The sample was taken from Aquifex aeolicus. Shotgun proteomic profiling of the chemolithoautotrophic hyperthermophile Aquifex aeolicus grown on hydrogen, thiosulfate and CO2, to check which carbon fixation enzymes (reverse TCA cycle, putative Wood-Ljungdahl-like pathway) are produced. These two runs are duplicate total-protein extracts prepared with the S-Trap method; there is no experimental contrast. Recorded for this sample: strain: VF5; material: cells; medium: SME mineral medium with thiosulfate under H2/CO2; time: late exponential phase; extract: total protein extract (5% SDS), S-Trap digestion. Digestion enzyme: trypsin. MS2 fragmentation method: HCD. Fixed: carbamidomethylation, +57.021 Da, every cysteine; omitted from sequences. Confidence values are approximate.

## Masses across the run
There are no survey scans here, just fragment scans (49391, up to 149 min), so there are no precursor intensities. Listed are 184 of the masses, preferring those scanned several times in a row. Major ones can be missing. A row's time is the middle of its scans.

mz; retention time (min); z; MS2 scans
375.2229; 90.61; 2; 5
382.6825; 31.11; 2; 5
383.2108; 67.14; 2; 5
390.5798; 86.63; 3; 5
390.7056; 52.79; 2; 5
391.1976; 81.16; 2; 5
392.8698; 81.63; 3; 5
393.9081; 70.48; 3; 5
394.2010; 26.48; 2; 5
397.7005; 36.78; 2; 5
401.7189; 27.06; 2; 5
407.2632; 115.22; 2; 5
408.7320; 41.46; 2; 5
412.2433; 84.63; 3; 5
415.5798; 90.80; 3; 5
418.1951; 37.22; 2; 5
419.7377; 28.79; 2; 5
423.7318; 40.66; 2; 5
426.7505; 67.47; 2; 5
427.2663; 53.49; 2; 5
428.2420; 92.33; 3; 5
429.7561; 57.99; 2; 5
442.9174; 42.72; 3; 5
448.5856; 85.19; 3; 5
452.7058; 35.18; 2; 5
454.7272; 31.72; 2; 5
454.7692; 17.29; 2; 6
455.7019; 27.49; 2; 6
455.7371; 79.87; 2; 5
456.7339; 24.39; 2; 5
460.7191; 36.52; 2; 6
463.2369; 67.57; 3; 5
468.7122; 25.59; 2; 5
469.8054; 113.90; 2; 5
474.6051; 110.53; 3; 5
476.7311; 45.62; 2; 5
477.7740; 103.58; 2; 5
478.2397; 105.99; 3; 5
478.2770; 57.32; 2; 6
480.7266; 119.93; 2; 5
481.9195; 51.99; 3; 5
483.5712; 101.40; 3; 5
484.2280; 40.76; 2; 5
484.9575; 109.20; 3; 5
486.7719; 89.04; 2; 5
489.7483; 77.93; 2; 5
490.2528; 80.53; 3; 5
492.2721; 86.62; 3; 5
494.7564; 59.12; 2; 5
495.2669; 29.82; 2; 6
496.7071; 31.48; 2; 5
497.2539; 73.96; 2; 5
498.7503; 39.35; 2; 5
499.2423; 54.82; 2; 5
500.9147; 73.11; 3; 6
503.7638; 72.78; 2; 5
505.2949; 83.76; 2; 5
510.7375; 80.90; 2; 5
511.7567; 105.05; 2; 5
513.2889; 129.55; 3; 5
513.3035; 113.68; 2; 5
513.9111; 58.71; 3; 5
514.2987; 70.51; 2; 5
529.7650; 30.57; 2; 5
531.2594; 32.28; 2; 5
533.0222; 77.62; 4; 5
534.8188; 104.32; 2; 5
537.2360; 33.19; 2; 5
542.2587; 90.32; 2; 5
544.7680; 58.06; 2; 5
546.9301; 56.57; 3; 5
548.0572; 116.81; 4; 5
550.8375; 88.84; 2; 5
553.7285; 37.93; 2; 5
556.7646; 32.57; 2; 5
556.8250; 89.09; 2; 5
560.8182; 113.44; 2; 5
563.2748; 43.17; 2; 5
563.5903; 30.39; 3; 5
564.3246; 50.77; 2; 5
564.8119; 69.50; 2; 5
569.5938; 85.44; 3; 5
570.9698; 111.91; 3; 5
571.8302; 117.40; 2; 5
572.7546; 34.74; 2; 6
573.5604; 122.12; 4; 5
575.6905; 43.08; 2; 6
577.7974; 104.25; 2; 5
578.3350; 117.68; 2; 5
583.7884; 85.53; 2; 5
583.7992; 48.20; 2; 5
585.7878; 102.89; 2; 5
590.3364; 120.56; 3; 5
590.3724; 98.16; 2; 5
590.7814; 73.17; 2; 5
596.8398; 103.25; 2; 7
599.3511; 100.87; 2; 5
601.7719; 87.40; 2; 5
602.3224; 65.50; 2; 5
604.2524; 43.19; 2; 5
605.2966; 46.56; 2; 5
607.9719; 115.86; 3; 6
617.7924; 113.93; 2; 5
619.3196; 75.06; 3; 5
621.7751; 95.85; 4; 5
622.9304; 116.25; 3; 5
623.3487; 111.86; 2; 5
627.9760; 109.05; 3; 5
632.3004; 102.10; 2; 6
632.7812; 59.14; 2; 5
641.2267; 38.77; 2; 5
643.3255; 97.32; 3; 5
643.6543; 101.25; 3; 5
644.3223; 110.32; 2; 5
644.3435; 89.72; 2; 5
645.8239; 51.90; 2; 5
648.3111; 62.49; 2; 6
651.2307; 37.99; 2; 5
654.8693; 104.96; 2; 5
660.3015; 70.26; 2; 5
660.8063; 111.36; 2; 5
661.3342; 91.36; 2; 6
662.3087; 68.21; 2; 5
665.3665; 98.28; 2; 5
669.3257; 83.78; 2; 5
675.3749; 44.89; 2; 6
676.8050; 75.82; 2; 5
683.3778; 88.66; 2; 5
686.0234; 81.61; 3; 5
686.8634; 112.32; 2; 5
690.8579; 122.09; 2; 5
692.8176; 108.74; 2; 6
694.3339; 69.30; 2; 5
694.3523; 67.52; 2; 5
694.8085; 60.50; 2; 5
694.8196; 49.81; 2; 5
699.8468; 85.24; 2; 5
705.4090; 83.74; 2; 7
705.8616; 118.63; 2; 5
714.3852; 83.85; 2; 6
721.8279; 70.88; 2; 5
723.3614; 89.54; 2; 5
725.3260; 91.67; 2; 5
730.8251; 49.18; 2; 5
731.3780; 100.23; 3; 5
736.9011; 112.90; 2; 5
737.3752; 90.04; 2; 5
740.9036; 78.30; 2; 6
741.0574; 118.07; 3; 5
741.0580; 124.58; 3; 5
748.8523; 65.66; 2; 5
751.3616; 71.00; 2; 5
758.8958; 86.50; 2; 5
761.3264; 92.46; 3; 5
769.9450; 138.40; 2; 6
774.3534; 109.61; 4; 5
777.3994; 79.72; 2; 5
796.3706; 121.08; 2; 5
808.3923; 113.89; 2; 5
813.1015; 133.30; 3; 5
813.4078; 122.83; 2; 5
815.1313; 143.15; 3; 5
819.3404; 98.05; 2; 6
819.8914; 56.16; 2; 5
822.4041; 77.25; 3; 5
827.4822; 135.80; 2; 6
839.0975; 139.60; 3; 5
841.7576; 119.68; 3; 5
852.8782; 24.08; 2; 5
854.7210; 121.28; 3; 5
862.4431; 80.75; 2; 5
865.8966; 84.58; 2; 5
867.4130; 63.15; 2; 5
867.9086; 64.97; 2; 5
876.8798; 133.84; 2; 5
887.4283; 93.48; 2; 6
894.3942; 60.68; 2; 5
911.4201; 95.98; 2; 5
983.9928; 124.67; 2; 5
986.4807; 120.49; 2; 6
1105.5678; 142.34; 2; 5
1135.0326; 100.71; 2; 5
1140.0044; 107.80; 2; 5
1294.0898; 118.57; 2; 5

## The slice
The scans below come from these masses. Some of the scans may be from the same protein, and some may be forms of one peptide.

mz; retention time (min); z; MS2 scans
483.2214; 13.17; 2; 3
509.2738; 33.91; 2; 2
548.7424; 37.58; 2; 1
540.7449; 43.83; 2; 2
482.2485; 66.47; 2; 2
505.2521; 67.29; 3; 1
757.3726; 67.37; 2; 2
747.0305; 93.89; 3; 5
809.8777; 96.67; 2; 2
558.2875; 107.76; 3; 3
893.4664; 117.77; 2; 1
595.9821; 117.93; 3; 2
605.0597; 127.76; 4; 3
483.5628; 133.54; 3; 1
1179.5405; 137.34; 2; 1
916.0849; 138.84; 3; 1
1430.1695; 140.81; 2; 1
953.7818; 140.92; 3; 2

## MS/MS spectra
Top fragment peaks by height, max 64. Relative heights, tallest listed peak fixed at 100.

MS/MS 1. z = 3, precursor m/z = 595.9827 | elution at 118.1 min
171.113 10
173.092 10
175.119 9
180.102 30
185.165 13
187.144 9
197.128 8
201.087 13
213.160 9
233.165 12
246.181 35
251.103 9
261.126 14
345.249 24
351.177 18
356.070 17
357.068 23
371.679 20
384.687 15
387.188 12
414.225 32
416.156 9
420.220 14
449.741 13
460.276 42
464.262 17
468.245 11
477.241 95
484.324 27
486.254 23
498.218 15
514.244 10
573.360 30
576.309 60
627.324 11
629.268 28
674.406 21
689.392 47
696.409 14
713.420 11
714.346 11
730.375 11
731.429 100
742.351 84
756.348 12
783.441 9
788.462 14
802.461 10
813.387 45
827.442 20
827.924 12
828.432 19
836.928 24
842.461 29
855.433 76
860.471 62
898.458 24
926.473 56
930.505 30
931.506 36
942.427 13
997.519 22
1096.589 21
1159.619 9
Annotation: b(2) = 171.113; internal AE-CO = 173.092; internal AE = 201.087; y(2) = 246.181; y(3) = 345.249; internal GGVH = 351.177; b(7)(2+) = 371.679; internal GTLD = 387.188; internal HYD = 416.156; y(4) = 460.276; b(5) = 464.262; y(5) = 573.360; b(6) = 627.324; y(6) = 674.406; y(7)-H2O = 713.420; y(13)(2+) = 730.375; y(7) = 731.429; b(7) = 742.351; a(8) = 827.442; y(16)-H2O(2+) = 827.924; y(16)-H2O(2+) 13C = 828.432; y(16)(2+) = 836.928; y(8)-H2O = 842.461; b(8) = 855.433; y(8) = 860.471; b(9) = 926.473; y(9) = 931.506; y(11) = 1159.619
Possible sequences:
1. IGGVHYDLAEGTLDVVK (99%)
From: NADH-quinone oxidoreductase subunit C/D 2 (nuoC2, O67335)

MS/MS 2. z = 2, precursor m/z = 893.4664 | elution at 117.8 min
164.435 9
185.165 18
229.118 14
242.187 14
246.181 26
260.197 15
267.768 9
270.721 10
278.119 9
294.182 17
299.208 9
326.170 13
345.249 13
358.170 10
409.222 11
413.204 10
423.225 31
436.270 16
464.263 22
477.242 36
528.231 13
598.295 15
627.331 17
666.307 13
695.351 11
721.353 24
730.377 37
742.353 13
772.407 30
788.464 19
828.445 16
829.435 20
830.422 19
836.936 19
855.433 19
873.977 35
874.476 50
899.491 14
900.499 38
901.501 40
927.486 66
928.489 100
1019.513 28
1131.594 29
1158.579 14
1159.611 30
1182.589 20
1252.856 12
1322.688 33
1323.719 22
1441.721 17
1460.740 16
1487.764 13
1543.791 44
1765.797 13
The same neutral mass as scan 1, in a different charge state and at about the same time. Recurring here: scan 1's b(6), b(7), b(8), y(2), y(3), y(11), y(13)(2+) and y(16)(2+).
Annotation: y(2) = 246.181; y(3) = 345.249; a(5) = 436.270; b(5) = 464.263; b(12)-H2O(2+) = 598.295; b(6) = 627.331; b(14)(2+) = 721.353; y(13)(2+) = 730.377; b(7) = 742.353; y(16)(2+) = 836.936; b(8) = 855.433; y(11) = 1159.611; y(12) = 1322.688; b(14) = 1441.721
Possible sequences:
1. IGGVHYDLAEGTLDVVK (90%)
From: NADH-quinone oxidoreductase subunit C/D 2 (nuoC2, O67335)

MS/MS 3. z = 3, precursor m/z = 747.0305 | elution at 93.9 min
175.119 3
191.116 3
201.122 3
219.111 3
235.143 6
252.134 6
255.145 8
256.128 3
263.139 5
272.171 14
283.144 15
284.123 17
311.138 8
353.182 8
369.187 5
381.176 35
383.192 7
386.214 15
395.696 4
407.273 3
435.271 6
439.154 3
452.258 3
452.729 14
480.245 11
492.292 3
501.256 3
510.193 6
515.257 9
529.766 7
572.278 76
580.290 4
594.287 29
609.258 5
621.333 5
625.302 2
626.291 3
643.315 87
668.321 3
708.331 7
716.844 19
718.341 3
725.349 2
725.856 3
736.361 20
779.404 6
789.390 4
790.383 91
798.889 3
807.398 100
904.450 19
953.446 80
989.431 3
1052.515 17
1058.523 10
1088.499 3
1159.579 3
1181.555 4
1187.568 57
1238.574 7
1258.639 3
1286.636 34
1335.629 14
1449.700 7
Annotation: y(1) = 175.119; internal FA-CO = 191.116; internal FA = 219.111; internal VY-CO = 235.143; internal PPG = 252.134; y(2)-NH3 = 255.145; internal VY = 263.139; y(2) = 272.171; internal YF-CO = 283.144; internal DAP = 284.123; internal YF = 311.138; y(3)-NH3 = 369.187; internal DAPP = 381.176; internal PGEV = 383.192; y(3) = 386.214; y(7)(2+) = 395.696; a(4) = 407.273; b(4) = 435.271; internal HGED = 439.154; b(9)(2+) = 452.729; internal PPGEV = 480.245; b(5) = 492.292; b(10)(2+) = 501.256; y(4) = 515.257; b(11)(2+) = 529.766; y(5) = 572.278; b(12)(2+) = 594.287; b(6) = 621.333; y(6)-H2O = 625.302; y(6)-NH3 = 626.291; y(6) = 643.315; y(12)(2+) = 668.321; y(13)-NH3(2+) = 708.331; y(13)(2+) = 716.844; b(14)(2+) = 725.349; b(14)(2+) 13C = 725.856; b(7) = 736.361; a(8) = 779.404; b(8)-H2O = 789.390; y(7) = 790.383; b(15)(2+) = 798.889; b(8) = 807.398; b(9) = 904.450; y(8) = 953.446; y(9) = 1052.515; b(11) = 1058.523; a(12) = 1159.579; y(10) = 1181.555; b(12) = 1187.568; y(11) = 1238.574; a(13) = 1258.639; b(13) = 1286.636; y(12) = 1335.629; b(14) = 1449.700
Possible sequences:
1. VVVHGEDAPPGEVYFAGENPR (99%)
From: NADH-quinone oxidoreductase subunit C/D 2 (nuoC2, O67335)

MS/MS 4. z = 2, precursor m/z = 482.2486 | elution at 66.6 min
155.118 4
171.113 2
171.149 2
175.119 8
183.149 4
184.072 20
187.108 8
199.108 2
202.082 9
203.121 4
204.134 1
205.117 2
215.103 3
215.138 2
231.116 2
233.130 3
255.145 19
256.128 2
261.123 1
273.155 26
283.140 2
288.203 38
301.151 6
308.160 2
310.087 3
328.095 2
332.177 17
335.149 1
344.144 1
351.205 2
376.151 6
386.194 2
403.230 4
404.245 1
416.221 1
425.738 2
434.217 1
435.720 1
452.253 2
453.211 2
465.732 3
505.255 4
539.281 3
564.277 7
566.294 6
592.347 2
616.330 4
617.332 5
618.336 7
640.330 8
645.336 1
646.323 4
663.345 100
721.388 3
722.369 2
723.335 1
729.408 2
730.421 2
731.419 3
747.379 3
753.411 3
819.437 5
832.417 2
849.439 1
Annotation: y(1) = 175.119; b(3)-H2O = 184.072; b(3) = 202.082; internal PY-CO = 233.130; internal PY = 261.123; a(4) = 273.155; b(4)-H2O = 283.140; y(2) = 288.203; b(4) = 301.151; y(5)(2+) = 332.177; internal PYD = 376.151; y(3) = 403.230; y(4) = 566.294; y(5)-H2O = 645.336; y(5)-NH3 = 646.323; y(5) = 663.345; y(7) = 819.437
Possible sequences:
1. GSGVPYDLR (99%)
From: NADH-quinone oxidoreductase subunit C/D 2 (nuoC2, O67335)

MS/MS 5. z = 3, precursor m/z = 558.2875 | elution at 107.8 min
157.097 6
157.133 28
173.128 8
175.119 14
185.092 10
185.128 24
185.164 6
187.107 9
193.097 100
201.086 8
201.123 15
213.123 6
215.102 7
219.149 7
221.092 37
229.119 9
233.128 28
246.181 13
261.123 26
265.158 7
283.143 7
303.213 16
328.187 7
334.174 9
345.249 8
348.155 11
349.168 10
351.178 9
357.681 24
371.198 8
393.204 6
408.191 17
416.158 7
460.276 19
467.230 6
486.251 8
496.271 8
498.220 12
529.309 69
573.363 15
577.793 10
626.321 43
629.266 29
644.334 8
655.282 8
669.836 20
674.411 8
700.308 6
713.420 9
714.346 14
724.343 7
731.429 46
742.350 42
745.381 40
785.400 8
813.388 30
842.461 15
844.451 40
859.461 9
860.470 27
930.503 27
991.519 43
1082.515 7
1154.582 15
Against scan 2, the neutral mass is about 113.08 Da lighter. Recurring here: that scan's y(2) and y(3). Moved by the same mass: that scan's b(5) to 351.178 (b(4) here), b(7) to 629.266 (b(6) here), b(8) to 742.350 (b(7) here).
Annotation: y(3)(2+) = 173.128; y(2) = 246.181; internal LDV = 328.187; y(3) = 345.249; b(4) = 351.178; internal HYD = 416.158; y(4) = 460.276; y(5) = 573.363; b(6) = 629.266; y(6) = 674.411; y(7)-H2O = 713.420; b(14)(2+) = 714.346; b(7)-H2O = 724.343; y(7) = 731.429; b(7) = 742.350; b(8) = 813.388; y(8)-H2O = 842.461; y(8) = 860.470
Possible sequences:
1. GGVHYDLAEGTLDVVK (99%)
From: NADH-quinone oxidoreductase subunit C/D 2 (nuoC2, O67335)

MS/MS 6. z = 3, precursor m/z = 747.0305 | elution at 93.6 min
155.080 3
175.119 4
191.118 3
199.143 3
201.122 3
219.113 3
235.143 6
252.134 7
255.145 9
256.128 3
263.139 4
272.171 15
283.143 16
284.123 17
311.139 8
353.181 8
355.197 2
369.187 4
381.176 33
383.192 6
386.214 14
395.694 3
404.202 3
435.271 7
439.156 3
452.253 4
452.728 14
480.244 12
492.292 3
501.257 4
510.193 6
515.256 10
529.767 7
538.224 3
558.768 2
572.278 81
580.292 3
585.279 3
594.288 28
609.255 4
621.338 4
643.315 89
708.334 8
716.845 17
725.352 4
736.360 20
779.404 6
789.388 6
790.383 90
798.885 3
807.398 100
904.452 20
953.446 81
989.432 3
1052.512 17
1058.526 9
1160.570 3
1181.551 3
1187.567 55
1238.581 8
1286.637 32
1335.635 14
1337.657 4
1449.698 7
The same precursor as scan 3 and at about the same time. The peaks in common include that scan's y(7), y(7)(2+), y(8), y(9), y(10), y(11), y(12) and y(13)(2+).
Annotation: internal PG = 155.080; y(1) = 175.119; internal FA-CO = 191.118; b(2) = 199.143; internal FA = 219.113; internal VY-CO = 235.143; internal PPG = 252.134; y(2)-NH3 = 255.145; internal VY = 263.139; y(2) = 272.171; internal YF-CO = 283.143; internal DAP = 284.123; internal YF = 311.139; y(3)-NH3 = 369.187; internal DAPP = 381.176; internal PGEV = 383.192; y(3) = 386.214; y(7)(2+) = 395.694; b(8)(2+) = 404.202; b(4) = 435.271; internal HGED = 439.156; b(9)(2+) = 452.728; internal PPGEV = 480.244; b(5) = 492.292; b(10)(2+) = 501.257; y(4) = 515.256; b(11)(2+) = 529.767; y(5) = 572.278; b(12)-H2O(2+) = 585.279; b(12)(2+) = 594.288; b(6) = 621.338; y(6) = 643.315; y(13)-NH3(2+) = 708.334; y(13)(2+) = 716.845; b(14)(2+) = 725.352; b(7) = 736.360; a(8) = 779.404; b(8)-H2O = 789.388; y(7) = 790.383; b(15)(2+) = 798.885; b(8) = 807.398; b(9) = 904.452; y(8) = 953.446; y(9) = 1052.512; b(11) = 1058.526; y(10) = 1181.551; b(12) = 1187.567; y(11) = 1238.581; b(13) = 1286.637; y(12) = 1335.635; b(14) = 1449.698
Possible sequences:
1. VVVHGEDAPPGEVYFAGENPR (99%)
From: NADH-quinone oxidoreductase subunit C/D 2 (nuoC2, O67335)

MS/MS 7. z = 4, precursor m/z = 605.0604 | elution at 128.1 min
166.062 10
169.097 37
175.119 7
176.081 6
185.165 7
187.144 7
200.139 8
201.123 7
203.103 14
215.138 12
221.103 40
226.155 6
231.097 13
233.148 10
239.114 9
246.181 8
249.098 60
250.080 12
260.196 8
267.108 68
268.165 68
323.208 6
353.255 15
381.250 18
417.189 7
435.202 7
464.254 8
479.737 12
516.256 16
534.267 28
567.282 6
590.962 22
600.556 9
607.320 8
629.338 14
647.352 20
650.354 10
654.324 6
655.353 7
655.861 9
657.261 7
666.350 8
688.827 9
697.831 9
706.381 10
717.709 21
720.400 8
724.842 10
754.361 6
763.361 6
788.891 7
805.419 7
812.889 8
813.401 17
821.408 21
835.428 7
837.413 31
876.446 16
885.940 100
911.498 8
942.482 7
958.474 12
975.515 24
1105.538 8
Annotation: internal PA = 169.097; internal PK = 226.155; a(2) = 239.114; y(2) = 246.181; b(2)-H2O = 249.098; b(2) = 267.108; internal PAV = 268.165; internal PPK = 323.208; internal PAVI = 381.250; b(4)-H2O = 417.189; b(4) = 435.202; y(4) = 464.254; y(8)(2+) = 479.737; b(5)-H2O = 516.256; b(5) = 534.267; internal PPKED = 567.282; y(15)(3+) = 590.962; prec-H2O(4+) = 600.556; b(11)(2+) = 607.320; b(6)-H2O = 629.338; b(6) = 647.352; internal PPKEDV = 666.350; y(6) = 706.381; y(19)(3+) = 717.709; y(12)(2+) = 724.842; y(13)(2+) = 788.891; y(7) = 821.408; y(14)(2+) = 837.413; y(15)(2+) = 885.940; y(16)(2+) = 942.482; y(8) = 958.474; y(9) = 1105.538
Possible sequences:
1. EHPAVIPPKEDVFHDLESMVK (99%)
From: NADH-quinone oxidoreductase subunit C/D 2 (nuoC2, O67335)

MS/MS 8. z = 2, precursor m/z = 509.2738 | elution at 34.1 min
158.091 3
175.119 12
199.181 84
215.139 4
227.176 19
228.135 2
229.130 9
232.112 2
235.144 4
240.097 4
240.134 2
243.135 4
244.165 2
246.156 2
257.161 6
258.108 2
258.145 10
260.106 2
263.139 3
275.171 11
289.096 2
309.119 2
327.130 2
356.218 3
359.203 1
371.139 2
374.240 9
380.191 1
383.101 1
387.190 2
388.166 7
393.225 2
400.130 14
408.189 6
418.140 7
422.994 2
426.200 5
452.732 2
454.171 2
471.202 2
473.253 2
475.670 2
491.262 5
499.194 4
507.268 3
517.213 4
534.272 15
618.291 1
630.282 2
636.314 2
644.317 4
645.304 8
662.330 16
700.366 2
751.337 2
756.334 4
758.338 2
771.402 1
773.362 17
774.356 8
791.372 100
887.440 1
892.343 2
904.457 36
Annotation: a(2) = 199.181; internal IE-CO = 215.139; b(2) = 227.176; internal VQ = 228.135; internal CV-CO = 232.112; internal EQ-H2O = 240.097; internal IE = 243.135; y(2)-H2O = 257.161; internal EQ = 258.108; y(2)-NH3 = 258.145; internal CV = 260.106; y(2) = 275.171; internal QC = 289.096; b(3) = 356.218; y(3) = 374.240; internal QCV = 388.166; internal EQC-H2O = 400.130; internal EQC = 418.140; y(7)(2+) = 452.732; y(4) = 534.272; y(5)-NH3 = 645.304; y(5) = 662.330; y(6)-H2O = 773.362; y(6) = 791.372; y(7) = 904.457
Possible sequences:
1. IIEQCVQK (99%)
From: NADH-quinone oxidoreductase subunit C/D 2 (nuoC2, O67335)

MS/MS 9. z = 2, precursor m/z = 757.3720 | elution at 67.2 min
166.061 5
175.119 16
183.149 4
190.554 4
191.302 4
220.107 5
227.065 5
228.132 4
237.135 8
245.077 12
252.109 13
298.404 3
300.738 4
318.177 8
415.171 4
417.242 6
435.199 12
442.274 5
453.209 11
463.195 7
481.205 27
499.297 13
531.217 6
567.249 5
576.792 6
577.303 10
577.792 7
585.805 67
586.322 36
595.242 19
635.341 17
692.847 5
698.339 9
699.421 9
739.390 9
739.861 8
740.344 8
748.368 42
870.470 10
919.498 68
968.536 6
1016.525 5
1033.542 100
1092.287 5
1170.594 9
Annotation: y(1) = 175.119; b(2)-H2O = 227.065; internal VH = 237.135; b(2) = 245.077; internal HN = 252.109; internal HNY = 415.171; y(4) = 442.274; a(4) = 453.209; b(4)-H2O = 463.195; b(4) = 481.205; y(5) = 499.297; a(5) = 567.249; y(11)-H2O(2+) = 576.792; y(11)(2+) = 585.805; y(6) = 586.322; b(5) = 595.242; y(12)(2+) = 635.341; y(13)(2+) = 692.847; y(7) = 699.421; prec-H2O(2+) = 748.368; y(9) = 919.498; y(10)-NH3 = 1016.525; y(10) = 1033.542; y(11) = 1170.594
Possible sequences:
1. EDVHNYGLSGPVAR (99%)
From: NADH-quinone oxidoreductase subunit C/D 2 (nuoC2, O67335)
Probable co-eluting peptide: TYEHINPELVGNK (2+), giving y(3) = 318.177; y(4) = 417.242; b(4) = 531.217; y(8) = 870.470

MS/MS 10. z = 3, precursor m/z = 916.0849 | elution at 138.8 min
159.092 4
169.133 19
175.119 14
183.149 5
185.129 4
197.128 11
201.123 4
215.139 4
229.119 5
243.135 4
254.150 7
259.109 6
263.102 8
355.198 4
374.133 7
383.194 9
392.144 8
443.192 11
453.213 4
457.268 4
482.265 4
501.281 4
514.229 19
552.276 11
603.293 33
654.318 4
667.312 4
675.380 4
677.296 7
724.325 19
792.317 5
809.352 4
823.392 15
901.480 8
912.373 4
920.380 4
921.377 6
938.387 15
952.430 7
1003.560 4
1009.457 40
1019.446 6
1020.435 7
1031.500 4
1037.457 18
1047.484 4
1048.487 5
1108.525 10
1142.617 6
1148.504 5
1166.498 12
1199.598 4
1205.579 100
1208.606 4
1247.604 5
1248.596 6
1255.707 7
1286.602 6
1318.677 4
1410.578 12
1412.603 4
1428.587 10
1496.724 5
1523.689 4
Annotation: internal PV-CO = 169.133; y(1) = 175.119; internal PV = 197.128; internal EV-CO = 201.123; internal EV = 229.119; internal PVG = 254.150; internal FD = 263.102; internal EFD-H2O = 374.133; internal PVGE = 383.194; internal EFD = 392.144; b(4)-NH3 = 443.192; y(3) = 453.213; b(5)-NH3 = 514.229; y(4) = 552.276; y(11)(2+) = 603.293; b(6)-NH3 = 677.296; y(6) = 724.325; b(7)-NH3 = 792.317; b(7) = 809.352; y(7) = 823.392; b(8)-H2O = 920.380; b(8) = 938.387; y(8) = 952.430; y(9) = 1009.457; b(9)-H2O = 1019.446; b(9)-NH3 = 1020.435; b(9) = 1037.457; y(10) = 1108.525; b(10) = 1166.498; y(11) = 1205.579; b(12)-H2O = 1410.578; b(12) = 1428.587
Possible sequences:
1. QPYAAYDEVEFDIPVGEVGDVYDR (99%)
From: NADH-quinone oxidoreductase subunit C/D 2 (nuoC2, O67335)

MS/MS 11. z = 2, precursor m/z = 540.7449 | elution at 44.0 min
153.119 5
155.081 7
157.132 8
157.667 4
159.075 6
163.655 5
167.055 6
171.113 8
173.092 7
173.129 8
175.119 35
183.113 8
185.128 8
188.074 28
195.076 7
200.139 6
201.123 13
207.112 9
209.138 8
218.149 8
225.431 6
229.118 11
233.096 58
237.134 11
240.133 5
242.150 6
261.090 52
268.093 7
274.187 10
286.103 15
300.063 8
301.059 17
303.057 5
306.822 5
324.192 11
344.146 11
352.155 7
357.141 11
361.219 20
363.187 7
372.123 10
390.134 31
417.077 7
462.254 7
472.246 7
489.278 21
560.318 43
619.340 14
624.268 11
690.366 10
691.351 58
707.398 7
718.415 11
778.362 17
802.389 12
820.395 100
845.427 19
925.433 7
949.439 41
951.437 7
Annotation: y(1) = 175.119; a(2) = 233.096; b(2) = 261.090; y(2) = 274.187; y(3) = 361.219; b(3)-H2O = 372.123; b(3) = 390.134; y(4)-NH3 = 472.246; y(4) = 489.278; y(5) = 560.318; y(6) = 691.351; y(7)-H2O = 802.389; y(7) = 820.395; y(8) = 949.439
Possible sequences:
1. MEEMAQSVR (99%)
From: NADH-quinone oxidoreductase subunit C/D 2 (nuoC2, O67335)

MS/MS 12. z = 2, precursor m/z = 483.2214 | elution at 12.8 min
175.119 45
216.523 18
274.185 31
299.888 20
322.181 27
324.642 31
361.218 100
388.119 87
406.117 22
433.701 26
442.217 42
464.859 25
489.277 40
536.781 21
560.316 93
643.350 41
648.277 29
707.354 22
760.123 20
Relative to scan 11, this peptide measures about 115.05 Da lighter. Recurring here: scan 11's y(1), y(2), y(3), y(4) and y(5).
Annotation: y(1) = 175.119; y(2) = 274.185; y(3) = 361.218; b(3)-H2O = 388.119; y(4) = 489.277; y(5) = 560.316; y(6)-CH4SO = 643.350; y(6) = 707.354
Possible sequences:
1. EEM(ox)AQSVR (99%)
From: NADH-quinone oxidoreductase subunit C/D 2 (nuoC2, O67335)

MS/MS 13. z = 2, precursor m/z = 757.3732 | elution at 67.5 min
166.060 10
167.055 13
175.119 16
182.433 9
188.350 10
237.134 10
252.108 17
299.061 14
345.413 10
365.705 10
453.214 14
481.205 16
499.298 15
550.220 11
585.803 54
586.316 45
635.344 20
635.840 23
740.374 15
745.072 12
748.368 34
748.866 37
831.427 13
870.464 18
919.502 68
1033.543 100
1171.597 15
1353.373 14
Same precursor as scan 9 and at about the same time. The peaks in common include scan 9's b(4), y(1), y(5), y(9), y(10), y(11)(2+) and y(12)(2+).
Annotation: y(1) = 175.119; internal VH = 237.134; internal HN = 252.108; b(4) = 481.205; y(5) = 499.298; y(11)(2+) = 585.803; y(12)(2+) = 635.344; y(12)(2+) 13C = 635.840; prec-H2O(2+) = 748.368; prec-NH3(2+) = 748.866; y(9) = 919.502; y(10) = 1033.543
Possible sequences:
1. EDVHNYGLSGPVAR (90%)
From: NADH-quinone oxidoreductase subunit C/D 2 (nuoC2, O67335)

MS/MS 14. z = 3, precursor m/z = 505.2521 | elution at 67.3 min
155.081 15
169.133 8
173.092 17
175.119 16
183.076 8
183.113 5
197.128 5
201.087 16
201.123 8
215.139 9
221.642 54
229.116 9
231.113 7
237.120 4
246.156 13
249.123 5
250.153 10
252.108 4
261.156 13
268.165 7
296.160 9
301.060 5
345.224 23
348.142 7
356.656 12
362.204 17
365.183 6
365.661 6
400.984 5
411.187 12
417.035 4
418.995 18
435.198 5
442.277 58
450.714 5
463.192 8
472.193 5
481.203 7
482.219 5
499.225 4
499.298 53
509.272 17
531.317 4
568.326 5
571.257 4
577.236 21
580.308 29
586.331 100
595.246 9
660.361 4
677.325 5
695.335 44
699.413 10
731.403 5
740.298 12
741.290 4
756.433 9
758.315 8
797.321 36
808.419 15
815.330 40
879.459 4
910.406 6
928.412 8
Same neutral mass as scan 13, in a different charge state and at about the same time. Recurring here: that scan's b(4), y(1) and y(5).
Annotation: internal GP = 155.081; internal PV-CO = 169.133; y(1) = 175.119; internal LS-H2O = 183.113; internal PV = 197.128; internal LS = 201.123; y(4)(2+) = 221.642; y(2) = 246.156; y(5)(2+) = 250.153; internal HN = 252.108; internal PVA = 268.165; y(3) = 345.224; y(4) = 442.277; b(4)-H2O = 463.192; internal HNYG = 472.193; b(4) = 481.203; b(9)-H2O(2+) = 499.225; y(5) = 499.298; b(5)-H2O = 577.236; y(6) = 586.331; b(5) = 595.246; y(7) = 699.413; b(6)-H2O = 740.298; y(8) = 756.433; b(6) = 758.315; b(7)-H2O = 797.321; b(7) = 815.330; b(8)-H2O = 910.406; b(8) = 928.412
Possible sequences:
1. EDVHNYGLSGPVAR (99%)
From: NADH-quinone oxidoreductase subunit C/D 2 (nuoC2, O67335)
Probable co-eluting peptide: EALDAFTNK (2+), giving b(2) = 201.087; y(2) = 261.156; y(3) = 362.204; y(4) = 509.272; y(5) = 580.308; y(6) = 695.335; y(7) = 808.419; y(8) = 879.459

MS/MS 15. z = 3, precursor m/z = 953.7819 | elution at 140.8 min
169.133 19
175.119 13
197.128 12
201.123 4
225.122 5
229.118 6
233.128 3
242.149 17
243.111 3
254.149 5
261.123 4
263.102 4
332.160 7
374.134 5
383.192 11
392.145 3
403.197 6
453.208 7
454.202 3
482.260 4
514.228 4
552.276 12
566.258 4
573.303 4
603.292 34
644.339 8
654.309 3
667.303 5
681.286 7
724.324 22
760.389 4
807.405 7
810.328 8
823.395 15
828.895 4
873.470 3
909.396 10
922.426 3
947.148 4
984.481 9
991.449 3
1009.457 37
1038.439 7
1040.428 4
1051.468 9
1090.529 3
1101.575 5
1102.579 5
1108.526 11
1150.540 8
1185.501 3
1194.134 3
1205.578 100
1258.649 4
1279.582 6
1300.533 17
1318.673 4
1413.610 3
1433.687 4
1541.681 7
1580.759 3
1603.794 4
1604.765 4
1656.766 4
Compared with scan 10, the neutral mass is about 113.09 Da heavier. Recurring here: scan 10's y(3), y(4), y(6), y(7), y(9), y(10), y(11) and y(11)(2+). Moved by the same mass: scan 10's b(7) to 922.426 (b(8) here), b(8) to 1051.468 (b(9) here), b(9) to 1150.540 (b(10) here), b(10) to 1279.582 (b(11) here), b(12) to 1541.681 (b(13) here).
Annotation: internal PV-CO = 169.133; y(1) = 175.119; internal PV = 197.128; internal EV-CO = 201.123; b(2)-NH3 = 225.122; internal EV = 229.118; internal PY-CO = 233.128; b(2) = 242.149; internal PVG = 254.149; internal PY = 261.123; internal FD = 263.102; internal PYA = 332.160; internal EFD-H2O = 374.134; internal PVGE = 383.192; internal EFD = 392.145; y(7)-H2O(2+) = 403.197; y(3) = 453.208; internal PVGEV = 482.260; y(4) = 552.276; internal PYAAY = 566.258; b(5) = 573.303; y(11)(2+) = 603.292; b(6) = 644.339; y(5) = 667.303; internal PYAAYD = 681.286; y(6) = 724.324; b(7) = 807.405; y(7) = 823.395; b(8) = 922.426; y(9)-H2O = 991.449; y(9) = 1009.457; b(9) = 1051.468; y(10) = 1108.526; b(10) = 1150.540; y(11) = 1205.578; b(11) = 1279.582; y(12) = 1318.673; y(13) = 1433.687; b(13) = 1541.681; y(14) = 1580.759
Possible sequences:
1. LQPYAAYDEVEFDIPVGEVGDVYDR (99%)
From: NADH-quinone oxidoreductase subunit C/D 2 (nuoC2, O67335)

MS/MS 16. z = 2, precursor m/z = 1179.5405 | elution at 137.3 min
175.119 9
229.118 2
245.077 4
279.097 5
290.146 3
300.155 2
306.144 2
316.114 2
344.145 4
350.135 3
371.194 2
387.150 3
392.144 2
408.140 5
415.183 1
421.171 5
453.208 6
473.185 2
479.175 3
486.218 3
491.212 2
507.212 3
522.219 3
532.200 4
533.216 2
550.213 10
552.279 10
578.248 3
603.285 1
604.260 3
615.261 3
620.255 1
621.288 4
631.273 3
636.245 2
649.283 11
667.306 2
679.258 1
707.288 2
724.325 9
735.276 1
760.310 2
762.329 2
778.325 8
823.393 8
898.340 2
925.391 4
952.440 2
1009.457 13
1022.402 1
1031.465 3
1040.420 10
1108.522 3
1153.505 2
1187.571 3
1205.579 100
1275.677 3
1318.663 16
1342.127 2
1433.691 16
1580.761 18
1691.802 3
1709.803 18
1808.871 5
Compared with scan 10, the neutral mass is about 388.17 Da lighter. Shared peaks include that scan's y(3), y(4), y(6), y(7), y(8), y(9), y(10) and y(11). Shifted by that mass: scan 10's b(8) to 550.213 (b(5) here), b(9) to 649.283 (b(6) here), b(10) to 778.325 (b(7) here), b(12) to 1040.420 (b(9) here).
Annotation: y(1) = 175.119; internal EV = 229.118; internal DE = 245.077; internal YD = 279.097; y(2) = 290.146; b(3) = 306.144; internal DEV = 344.145; internal AYD = 350.135; internal VGDV = 371.194; internal EFD = 392.144; internal YDE = 408.140; b(4) = 421.171; y(3) = 453.208; internal DEVE = 473.185; internal AYDE = 479.175; internal VEFD = 491.212; internal YDEV = 507.212; a(5) = 522.219; b(5)-H2O = 532.200; b(5) = 550.213; y(4) = 552.279; a(6) = 621.288; b(6)-H2O = 631.273; b(6) = 649.283; y(5) = 667.306; y(6) = 724.325; b(7)-H2O = 760.310; b(7) = 778.325; y(7) = 823.393; b(8) = 925.391; y(8) = 952.440; y(9) = 1009.457; b(9)-H2O = 1022.402; b(9) = 1040.420; y(10) = 1108.522; b(10) = 1153.505; y(11)-H2O = 1187.571; y(11) = 1205.579; y(12) = 1318.663; y(13) = 1433.691; y(14) = 1580.761; y(15) = 1709.803; y(16) = 1808.871
Possible sequences:
1. AAYDEVEFDIPVGEVGDVYDR (99%)
From: NADH-quinone oxidoreductase subunit C/D 2 (nuoC2, O67335)

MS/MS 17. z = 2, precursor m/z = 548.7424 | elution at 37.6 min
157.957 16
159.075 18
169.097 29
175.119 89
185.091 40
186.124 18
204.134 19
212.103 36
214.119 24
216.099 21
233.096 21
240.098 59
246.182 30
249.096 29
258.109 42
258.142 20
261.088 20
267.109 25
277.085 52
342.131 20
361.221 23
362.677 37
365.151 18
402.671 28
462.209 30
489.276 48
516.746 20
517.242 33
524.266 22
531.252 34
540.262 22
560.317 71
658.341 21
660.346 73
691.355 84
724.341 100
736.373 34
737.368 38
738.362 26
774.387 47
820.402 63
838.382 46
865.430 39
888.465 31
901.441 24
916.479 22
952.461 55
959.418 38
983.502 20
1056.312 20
Relative to scan 11, the neutral mass is about 15.99 Da heavier. The peaks in common include scan 11's y(1), y(3), y(4), y(5), y(6) and y(7). Moved by the same mass: scan 11's b(2) to 277.085.
Annotation: y(1) = 175.119; b(2) = 277.085; b(3)-CH4SO = 342.131; y(3) = 361.221; y(4) = 489.276; prec-CH4SO(2+) = 516.746; y(5) = 560.317; y(6) = 691.355; y(7) = 820.402
Possible sequences:
1. M(ox)EEMAQSVR (99%)
From: NADH-quinone oxidoreductase subunit C/D 2 (nuoC2, O67335)

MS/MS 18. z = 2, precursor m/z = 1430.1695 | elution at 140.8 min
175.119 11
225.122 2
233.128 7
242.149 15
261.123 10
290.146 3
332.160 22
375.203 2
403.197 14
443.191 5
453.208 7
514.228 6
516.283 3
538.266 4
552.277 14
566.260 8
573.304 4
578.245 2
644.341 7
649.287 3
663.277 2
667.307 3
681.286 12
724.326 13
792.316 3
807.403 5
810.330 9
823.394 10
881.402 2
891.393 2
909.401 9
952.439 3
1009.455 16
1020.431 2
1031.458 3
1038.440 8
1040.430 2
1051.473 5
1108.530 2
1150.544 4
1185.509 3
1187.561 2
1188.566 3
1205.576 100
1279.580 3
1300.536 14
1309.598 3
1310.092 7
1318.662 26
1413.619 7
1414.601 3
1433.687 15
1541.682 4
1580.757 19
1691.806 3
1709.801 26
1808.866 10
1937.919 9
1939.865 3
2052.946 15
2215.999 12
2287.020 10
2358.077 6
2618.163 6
The same neutral mass as scan 15, at another charge and at about the same time. The peaks in common include scan 15's y(6), y(7), y(9), y(10), y(11), y(12), y(13) and y(14).
Annotation: y(1) = 175.119; b(2)-NH3 = 225.122; internal PY-CO = 233.128; b(2) = 242.149; internal PY = 261.123; y(2) = 290.146; internal PYA = 332.160; internal PYAA = 403.197; y(3) = 453.208; y(4) = 552.277; internal PYAAY = 566.260; b(5) = 573.304; b(6) = 644.341; y(5)-H2O = 649.287; y(5) = 667.307; internal PYAAYD = 681.286; y(6) = 724.326; b(7) = 807.403; y(7) = 823.394; y(8) = 952.439; y(9) = 1009.455; b(9) = 1051.473; y(10) = 1108.530; b(10) = 1150.544; y(11)-H2O = 1187.561; y(11)-H2O 13C = 1188.566; y(11) = 1205.576; b(11) = 1279.580; y(23)(2+) = 1309.598; y(23)(2+) 13C = 1310.092; y(12) = 1318.662; y(13) = 1433.687; b(13) = 1541.682; y(14) = 1580.757; y(15) = 1709.801; y(16) = 1808.866; y(17) = 1937.919; y(18) = 2052.946; y(19) = 2215.999; y(20) = 2287.020; y(21) = 2358.077
Possible sequences:
1. LQPYAAYDEVEFDIPVGEVGDVYDR (99%)
From: NADH-quinone oxidoreductase subunit C/D 2 (nuoC2, O67335)

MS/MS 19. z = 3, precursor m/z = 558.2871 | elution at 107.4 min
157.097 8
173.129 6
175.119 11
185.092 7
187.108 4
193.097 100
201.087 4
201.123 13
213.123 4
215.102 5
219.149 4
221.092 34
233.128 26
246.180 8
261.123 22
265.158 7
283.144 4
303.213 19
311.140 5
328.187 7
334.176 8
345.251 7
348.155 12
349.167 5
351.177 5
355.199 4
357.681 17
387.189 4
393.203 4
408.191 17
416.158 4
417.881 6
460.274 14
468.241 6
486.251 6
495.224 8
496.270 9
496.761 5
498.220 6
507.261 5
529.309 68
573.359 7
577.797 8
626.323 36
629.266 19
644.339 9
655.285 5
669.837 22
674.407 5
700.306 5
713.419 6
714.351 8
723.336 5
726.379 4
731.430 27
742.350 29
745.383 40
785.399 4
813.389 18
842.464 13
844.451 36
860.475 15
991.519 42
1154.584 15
The same precursor as scan 5 and at about the same time. Shared peaks include that scan's y(2), y(3), y(3)(2+), y(4), y(5), y(6), y(7) and y(8).
Annotation: y(3)(2+) = 173.129; y(2) = 246.180; internal LDV = 328.187; y(3) = 345.251; b(4) = 351.177; internal GTLD = 387.189; internal HYD = 416.158; y(4) = 460.274; y(5) = 573.359; b(6) = 629.266; y(6) = 674.407; y(7)-H2O = 713.419; b(14)(2+) = 714.351; y(7) = 731.430; b(7) = 742.350; a(8) = 785.399; b(8) = 813.389; y(8)-H2O = 842.464; y(8) = 860.475
Possible sequences:
1. GGVHYDLAEGTLDVVK (99%)
From: NADH-quinone oxidoreductase subunit C/D 2 (nuoC2, O67335)

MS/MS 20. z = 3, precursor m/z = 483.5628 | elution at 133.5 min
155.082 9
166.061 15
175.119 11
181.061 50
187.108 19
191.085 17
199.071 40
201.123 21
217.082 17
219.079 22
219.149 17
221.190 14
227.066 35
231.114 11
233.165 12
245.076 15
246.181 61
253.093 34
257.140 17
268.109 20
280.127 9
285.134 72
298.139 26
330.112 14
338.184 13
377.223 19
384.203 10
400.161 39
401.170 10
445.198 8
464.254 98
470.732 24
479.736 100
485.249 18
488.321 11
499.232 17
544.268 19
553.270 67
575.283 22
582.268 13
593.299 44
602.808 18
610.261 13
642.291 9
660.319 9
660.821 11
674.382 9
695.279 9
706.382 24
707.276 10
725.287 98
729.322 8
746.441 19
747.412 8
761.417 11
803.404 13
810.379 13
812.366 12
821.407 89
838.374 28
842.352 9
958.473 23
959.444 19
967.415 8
Compared with scan 7, this peptide measures about 968.55 Da lighter. Recurring here: that scan's y(2), y(4), y(6), y(7), y(8) and y(8)(2+).
Annotation: internal SM-CO = 191.085; a(2) = 217.082; internal SM = 219.079; b(2)-H2O = 227.066; internal MV = 231.114; b(2) = 245.076; y(2) = 246.181; internal HD = 253.093; internal FH-CO = 257.140; internal FH = 285.134; y(3) = 377.223; internal VFH = 384.203; internal FHD = 400.161; y(4) = 464.254; y(8)-H2O(2+) = 470.732; y(8)(2+) = 479.736; internal DVFH = 499.232; y(9)-H2O(2+) = 544.268; y(9)(2+) = 553.270; y(5)-H2O = 575.283; y(5) = 593.299; y(10)(2+) = 602.808; b(5)-H2O = 610.261; y(11)(2+) = 660.319; y(11)(2+) 13C = 660.821; y(6) = 706.382; b(6)-H2O = 725.287; y(7)-H2O = 803.404; y(7) = 821.407; b(7)-H2O = 838.374; y(8) = 958.473; b(8)-H2O = 967.415
Possible sequences:
1. EDVFHDLESMVK (99%)
From: NADH-quinone oxidoreductase subunit C/D 2 (nuoC2, O67335)

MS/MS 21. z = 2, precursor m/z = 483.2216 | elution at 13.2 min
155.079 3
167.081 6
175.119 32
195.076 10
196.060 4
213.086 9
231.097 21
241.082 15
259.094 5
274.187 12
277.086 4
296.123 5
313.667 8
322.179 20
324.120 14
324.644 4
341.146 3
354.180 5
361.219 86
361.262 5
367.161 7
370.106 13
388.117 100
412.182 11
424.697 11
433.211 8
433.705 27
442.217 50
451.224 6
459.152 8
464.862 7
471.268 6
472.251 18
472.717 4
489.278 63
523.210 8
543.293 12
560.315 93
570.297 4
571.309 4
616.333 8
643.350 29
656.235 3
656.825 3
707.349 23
The same precursor as scan 12 and at about the same time. Shared peaks include that scan's y(1), y(2), y(3), y(4), y(5) and y(6).
Annotation: y(1) = 175.119; a(2) = 231.097; b(2)-H2O = 241.082; b(2) = 259.094; y(2) = 274.187; internal EM(ox) = 277.086; y(6)-CH4SO(2+) = 322.179; y(6)(2+) = 354.180; y(3) = 361.219; b(3)-H2O = 388.117; prec-CH4SO(2+) = 451.224; b(4)-H2O = 459.152; y(4)-H2O = 471.268; y(4)-NH3 = 472.251; y(4) = 489.278; y(5)-NH3 = 543.293; y(5) = 560.315; y(6)-CH4SO = 643.350; y(6) = 707.349
Possible sequences:
1. EEM(ox)AQSVR (99%)
From: NADH-quinone oxidoreductase subunit C/D 2 (nuoC2, O67335)

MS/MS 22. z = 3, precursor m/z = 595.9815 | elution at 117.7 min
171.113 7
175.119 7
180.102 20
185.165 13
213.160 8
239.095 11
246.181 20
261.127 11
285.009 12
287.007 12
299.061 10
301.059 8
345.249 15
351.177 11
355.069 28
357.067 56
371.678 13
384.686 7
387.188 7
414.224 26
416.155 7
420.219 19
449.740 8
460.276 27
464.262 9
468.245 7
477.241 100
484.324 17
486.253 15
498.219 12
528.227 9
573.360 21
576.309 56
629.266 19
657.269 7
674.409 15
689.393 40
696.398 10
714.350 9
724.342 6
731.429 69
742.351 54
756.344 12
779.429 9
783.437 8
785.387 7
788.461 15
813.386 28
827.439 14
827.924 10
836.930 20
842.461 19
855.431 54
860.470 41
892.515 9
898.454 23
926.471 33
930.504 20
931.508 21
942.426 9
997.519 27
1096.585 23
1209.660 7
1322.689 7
Same precursor as scan 1 and at about the same time. The peaks in common include scan 1's y(3), y(4), y(5), y(6), y(7), y(8), y(9) and y(16)(2+).
Annotation: b(2) = 171.113; y(2) = 246.181; y(3) = 345.249; internal GGVH = 351.177; b(7)(2+) = 371.678; internal GTLD = 387.188; internal HYD = 416.155; y(4) = 460.276; b(5) = 464.262; y(5) = 573.360; y(6) = 674.409; b(7)-H2O = 724.342; y(7) = 731.429; b(7) = 742.351; a(8) = 827.439; y(16)-H2O(2+) = 827.924; y(16)(2+) = 836.930; y(8)-H2O = 842.461; b(8) = 855.431; y(8) = 860.470; b(9) = 926.471; y(9) = 931.508; y(12) = 1322.689
Possible sequences:
1. IGGVHYDLAEGTLDVVK (99%)
From: NADH-quinone oxidoreductase subunit C/D 2 (nuoC2, O67335)
Probable co-eluting peptide: LKPSDIDEVVLVGGSTR (3+), giving y(1) = 175.119; y(4) = 420.219; y(5) = 477.241; y(6) = 576.309; y(7) = 689.393; y(8) = 788.461; b(8) = 898.454; b(9) = 997.519; b(10) = 1096.585

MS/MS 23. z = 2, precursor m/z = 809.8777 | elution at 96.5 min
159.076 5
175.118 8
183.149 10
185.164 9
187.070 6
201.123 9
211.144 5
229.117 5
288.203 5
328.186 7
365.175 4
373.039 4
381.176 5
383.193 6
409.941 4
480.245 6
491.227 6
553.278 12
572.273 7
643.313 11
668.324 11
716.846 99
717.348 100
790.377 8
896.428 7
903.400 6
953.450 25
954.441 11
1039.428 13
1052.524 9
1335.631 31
Against scan 3, this peptide measures about 620.33 Da lighter. Shared peaks include scan 3's y(5), y(6), y(7), y(8), y(9), y(12), y(12)(2+) and y(13)(2+). Moved by the same mass: that scan's b(8) to 187.070 (b(2) here).
Annotation: a(2) = 159.076; y(1) = 175.118; b(2) = 187.070; internal EV-CO = 201.123; internal EV = 229.117; b(4) = 381.176; internal PGEV = 383.193; internal PPGEV = 480.245; y(5) = 572.273; y(6) = 643.313; y(12)(2+) = 668.324; y(13)(2+) = 716.846; y(13)(2+) 13C = 717.348; y(7) = 790.377; y(8) = 953.450; y(9) = 1052.524; y(12) = 1335.631
Possible sequences:
1. DAPPGEVYFAGENPR (99%)
From: NADH-quinone oxidoreductase subunit C/D 2 (nuoC2, O67335)

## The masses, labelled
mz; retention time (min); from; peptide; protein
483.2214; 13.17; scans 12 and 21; EEM(ox)AQSVR; nuoC2
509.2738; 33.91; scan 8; IIEQCVQK; nuoC2
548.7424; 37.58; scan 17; M(ox)EEMAQSVR; nuoC2
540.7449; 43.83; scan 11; MEEMAQSVR; nuoC2
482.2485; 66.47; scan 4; GSGVPYDLR; nuoC2
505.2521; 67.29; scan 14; EDVHNYGLSGPVAR; nuoC2
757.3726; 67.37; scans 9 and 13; EDVHNYGLSGPVAR; nuoC2
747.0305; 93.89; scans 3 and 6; VVVHGEDAPPGEVYFAGENPR; nuoC2
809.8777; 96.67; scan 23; DAPPGEVYFAGENPR; nuoC2
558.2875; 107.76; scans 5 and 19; GGVHYDLAEGTLDVVK; nuoC2
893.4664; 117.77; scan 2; IGGVHYDLAEGTLDVVK; nuoC2
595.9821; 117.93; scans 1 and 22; IGGVHYDLAEGTLDVVK; nuoC2
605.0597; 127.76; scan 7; EHPAVIPPKEDVFHDLESMVK; nuoC2
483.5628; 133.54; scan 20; EDVFHDLESMVK; nuoC2
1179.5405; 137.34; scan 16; AAYDEVEFDIPVGEVGDVYDR; nuoC2
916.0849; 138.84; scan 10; QPYAAYDEVEFDIPVGEVGDVYDR; nuoC2
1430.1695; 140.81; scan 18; LQPYAAYDEVEFDIPVGEVGDVYDR; nuoC2
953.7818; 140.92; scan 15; LQPYAAYDEVEFDIPVGEVGDVYDR; nuoC2

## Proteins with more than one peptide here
- Scans 1, 2, 3, 4, 5, 6, 7, 8, 9, 10, 11, 12, 13, 14, 15, 16, 17, 18, 19, 20, 21, 22 and 23: 14 peptides of NADH-quinone oxidoreductase subunit C/D 2 (nuoC2, O67335). These scans cover residues 348-364, 400-422, 424-448, 453-469, 483-503 and 507-527 of its 586 residues.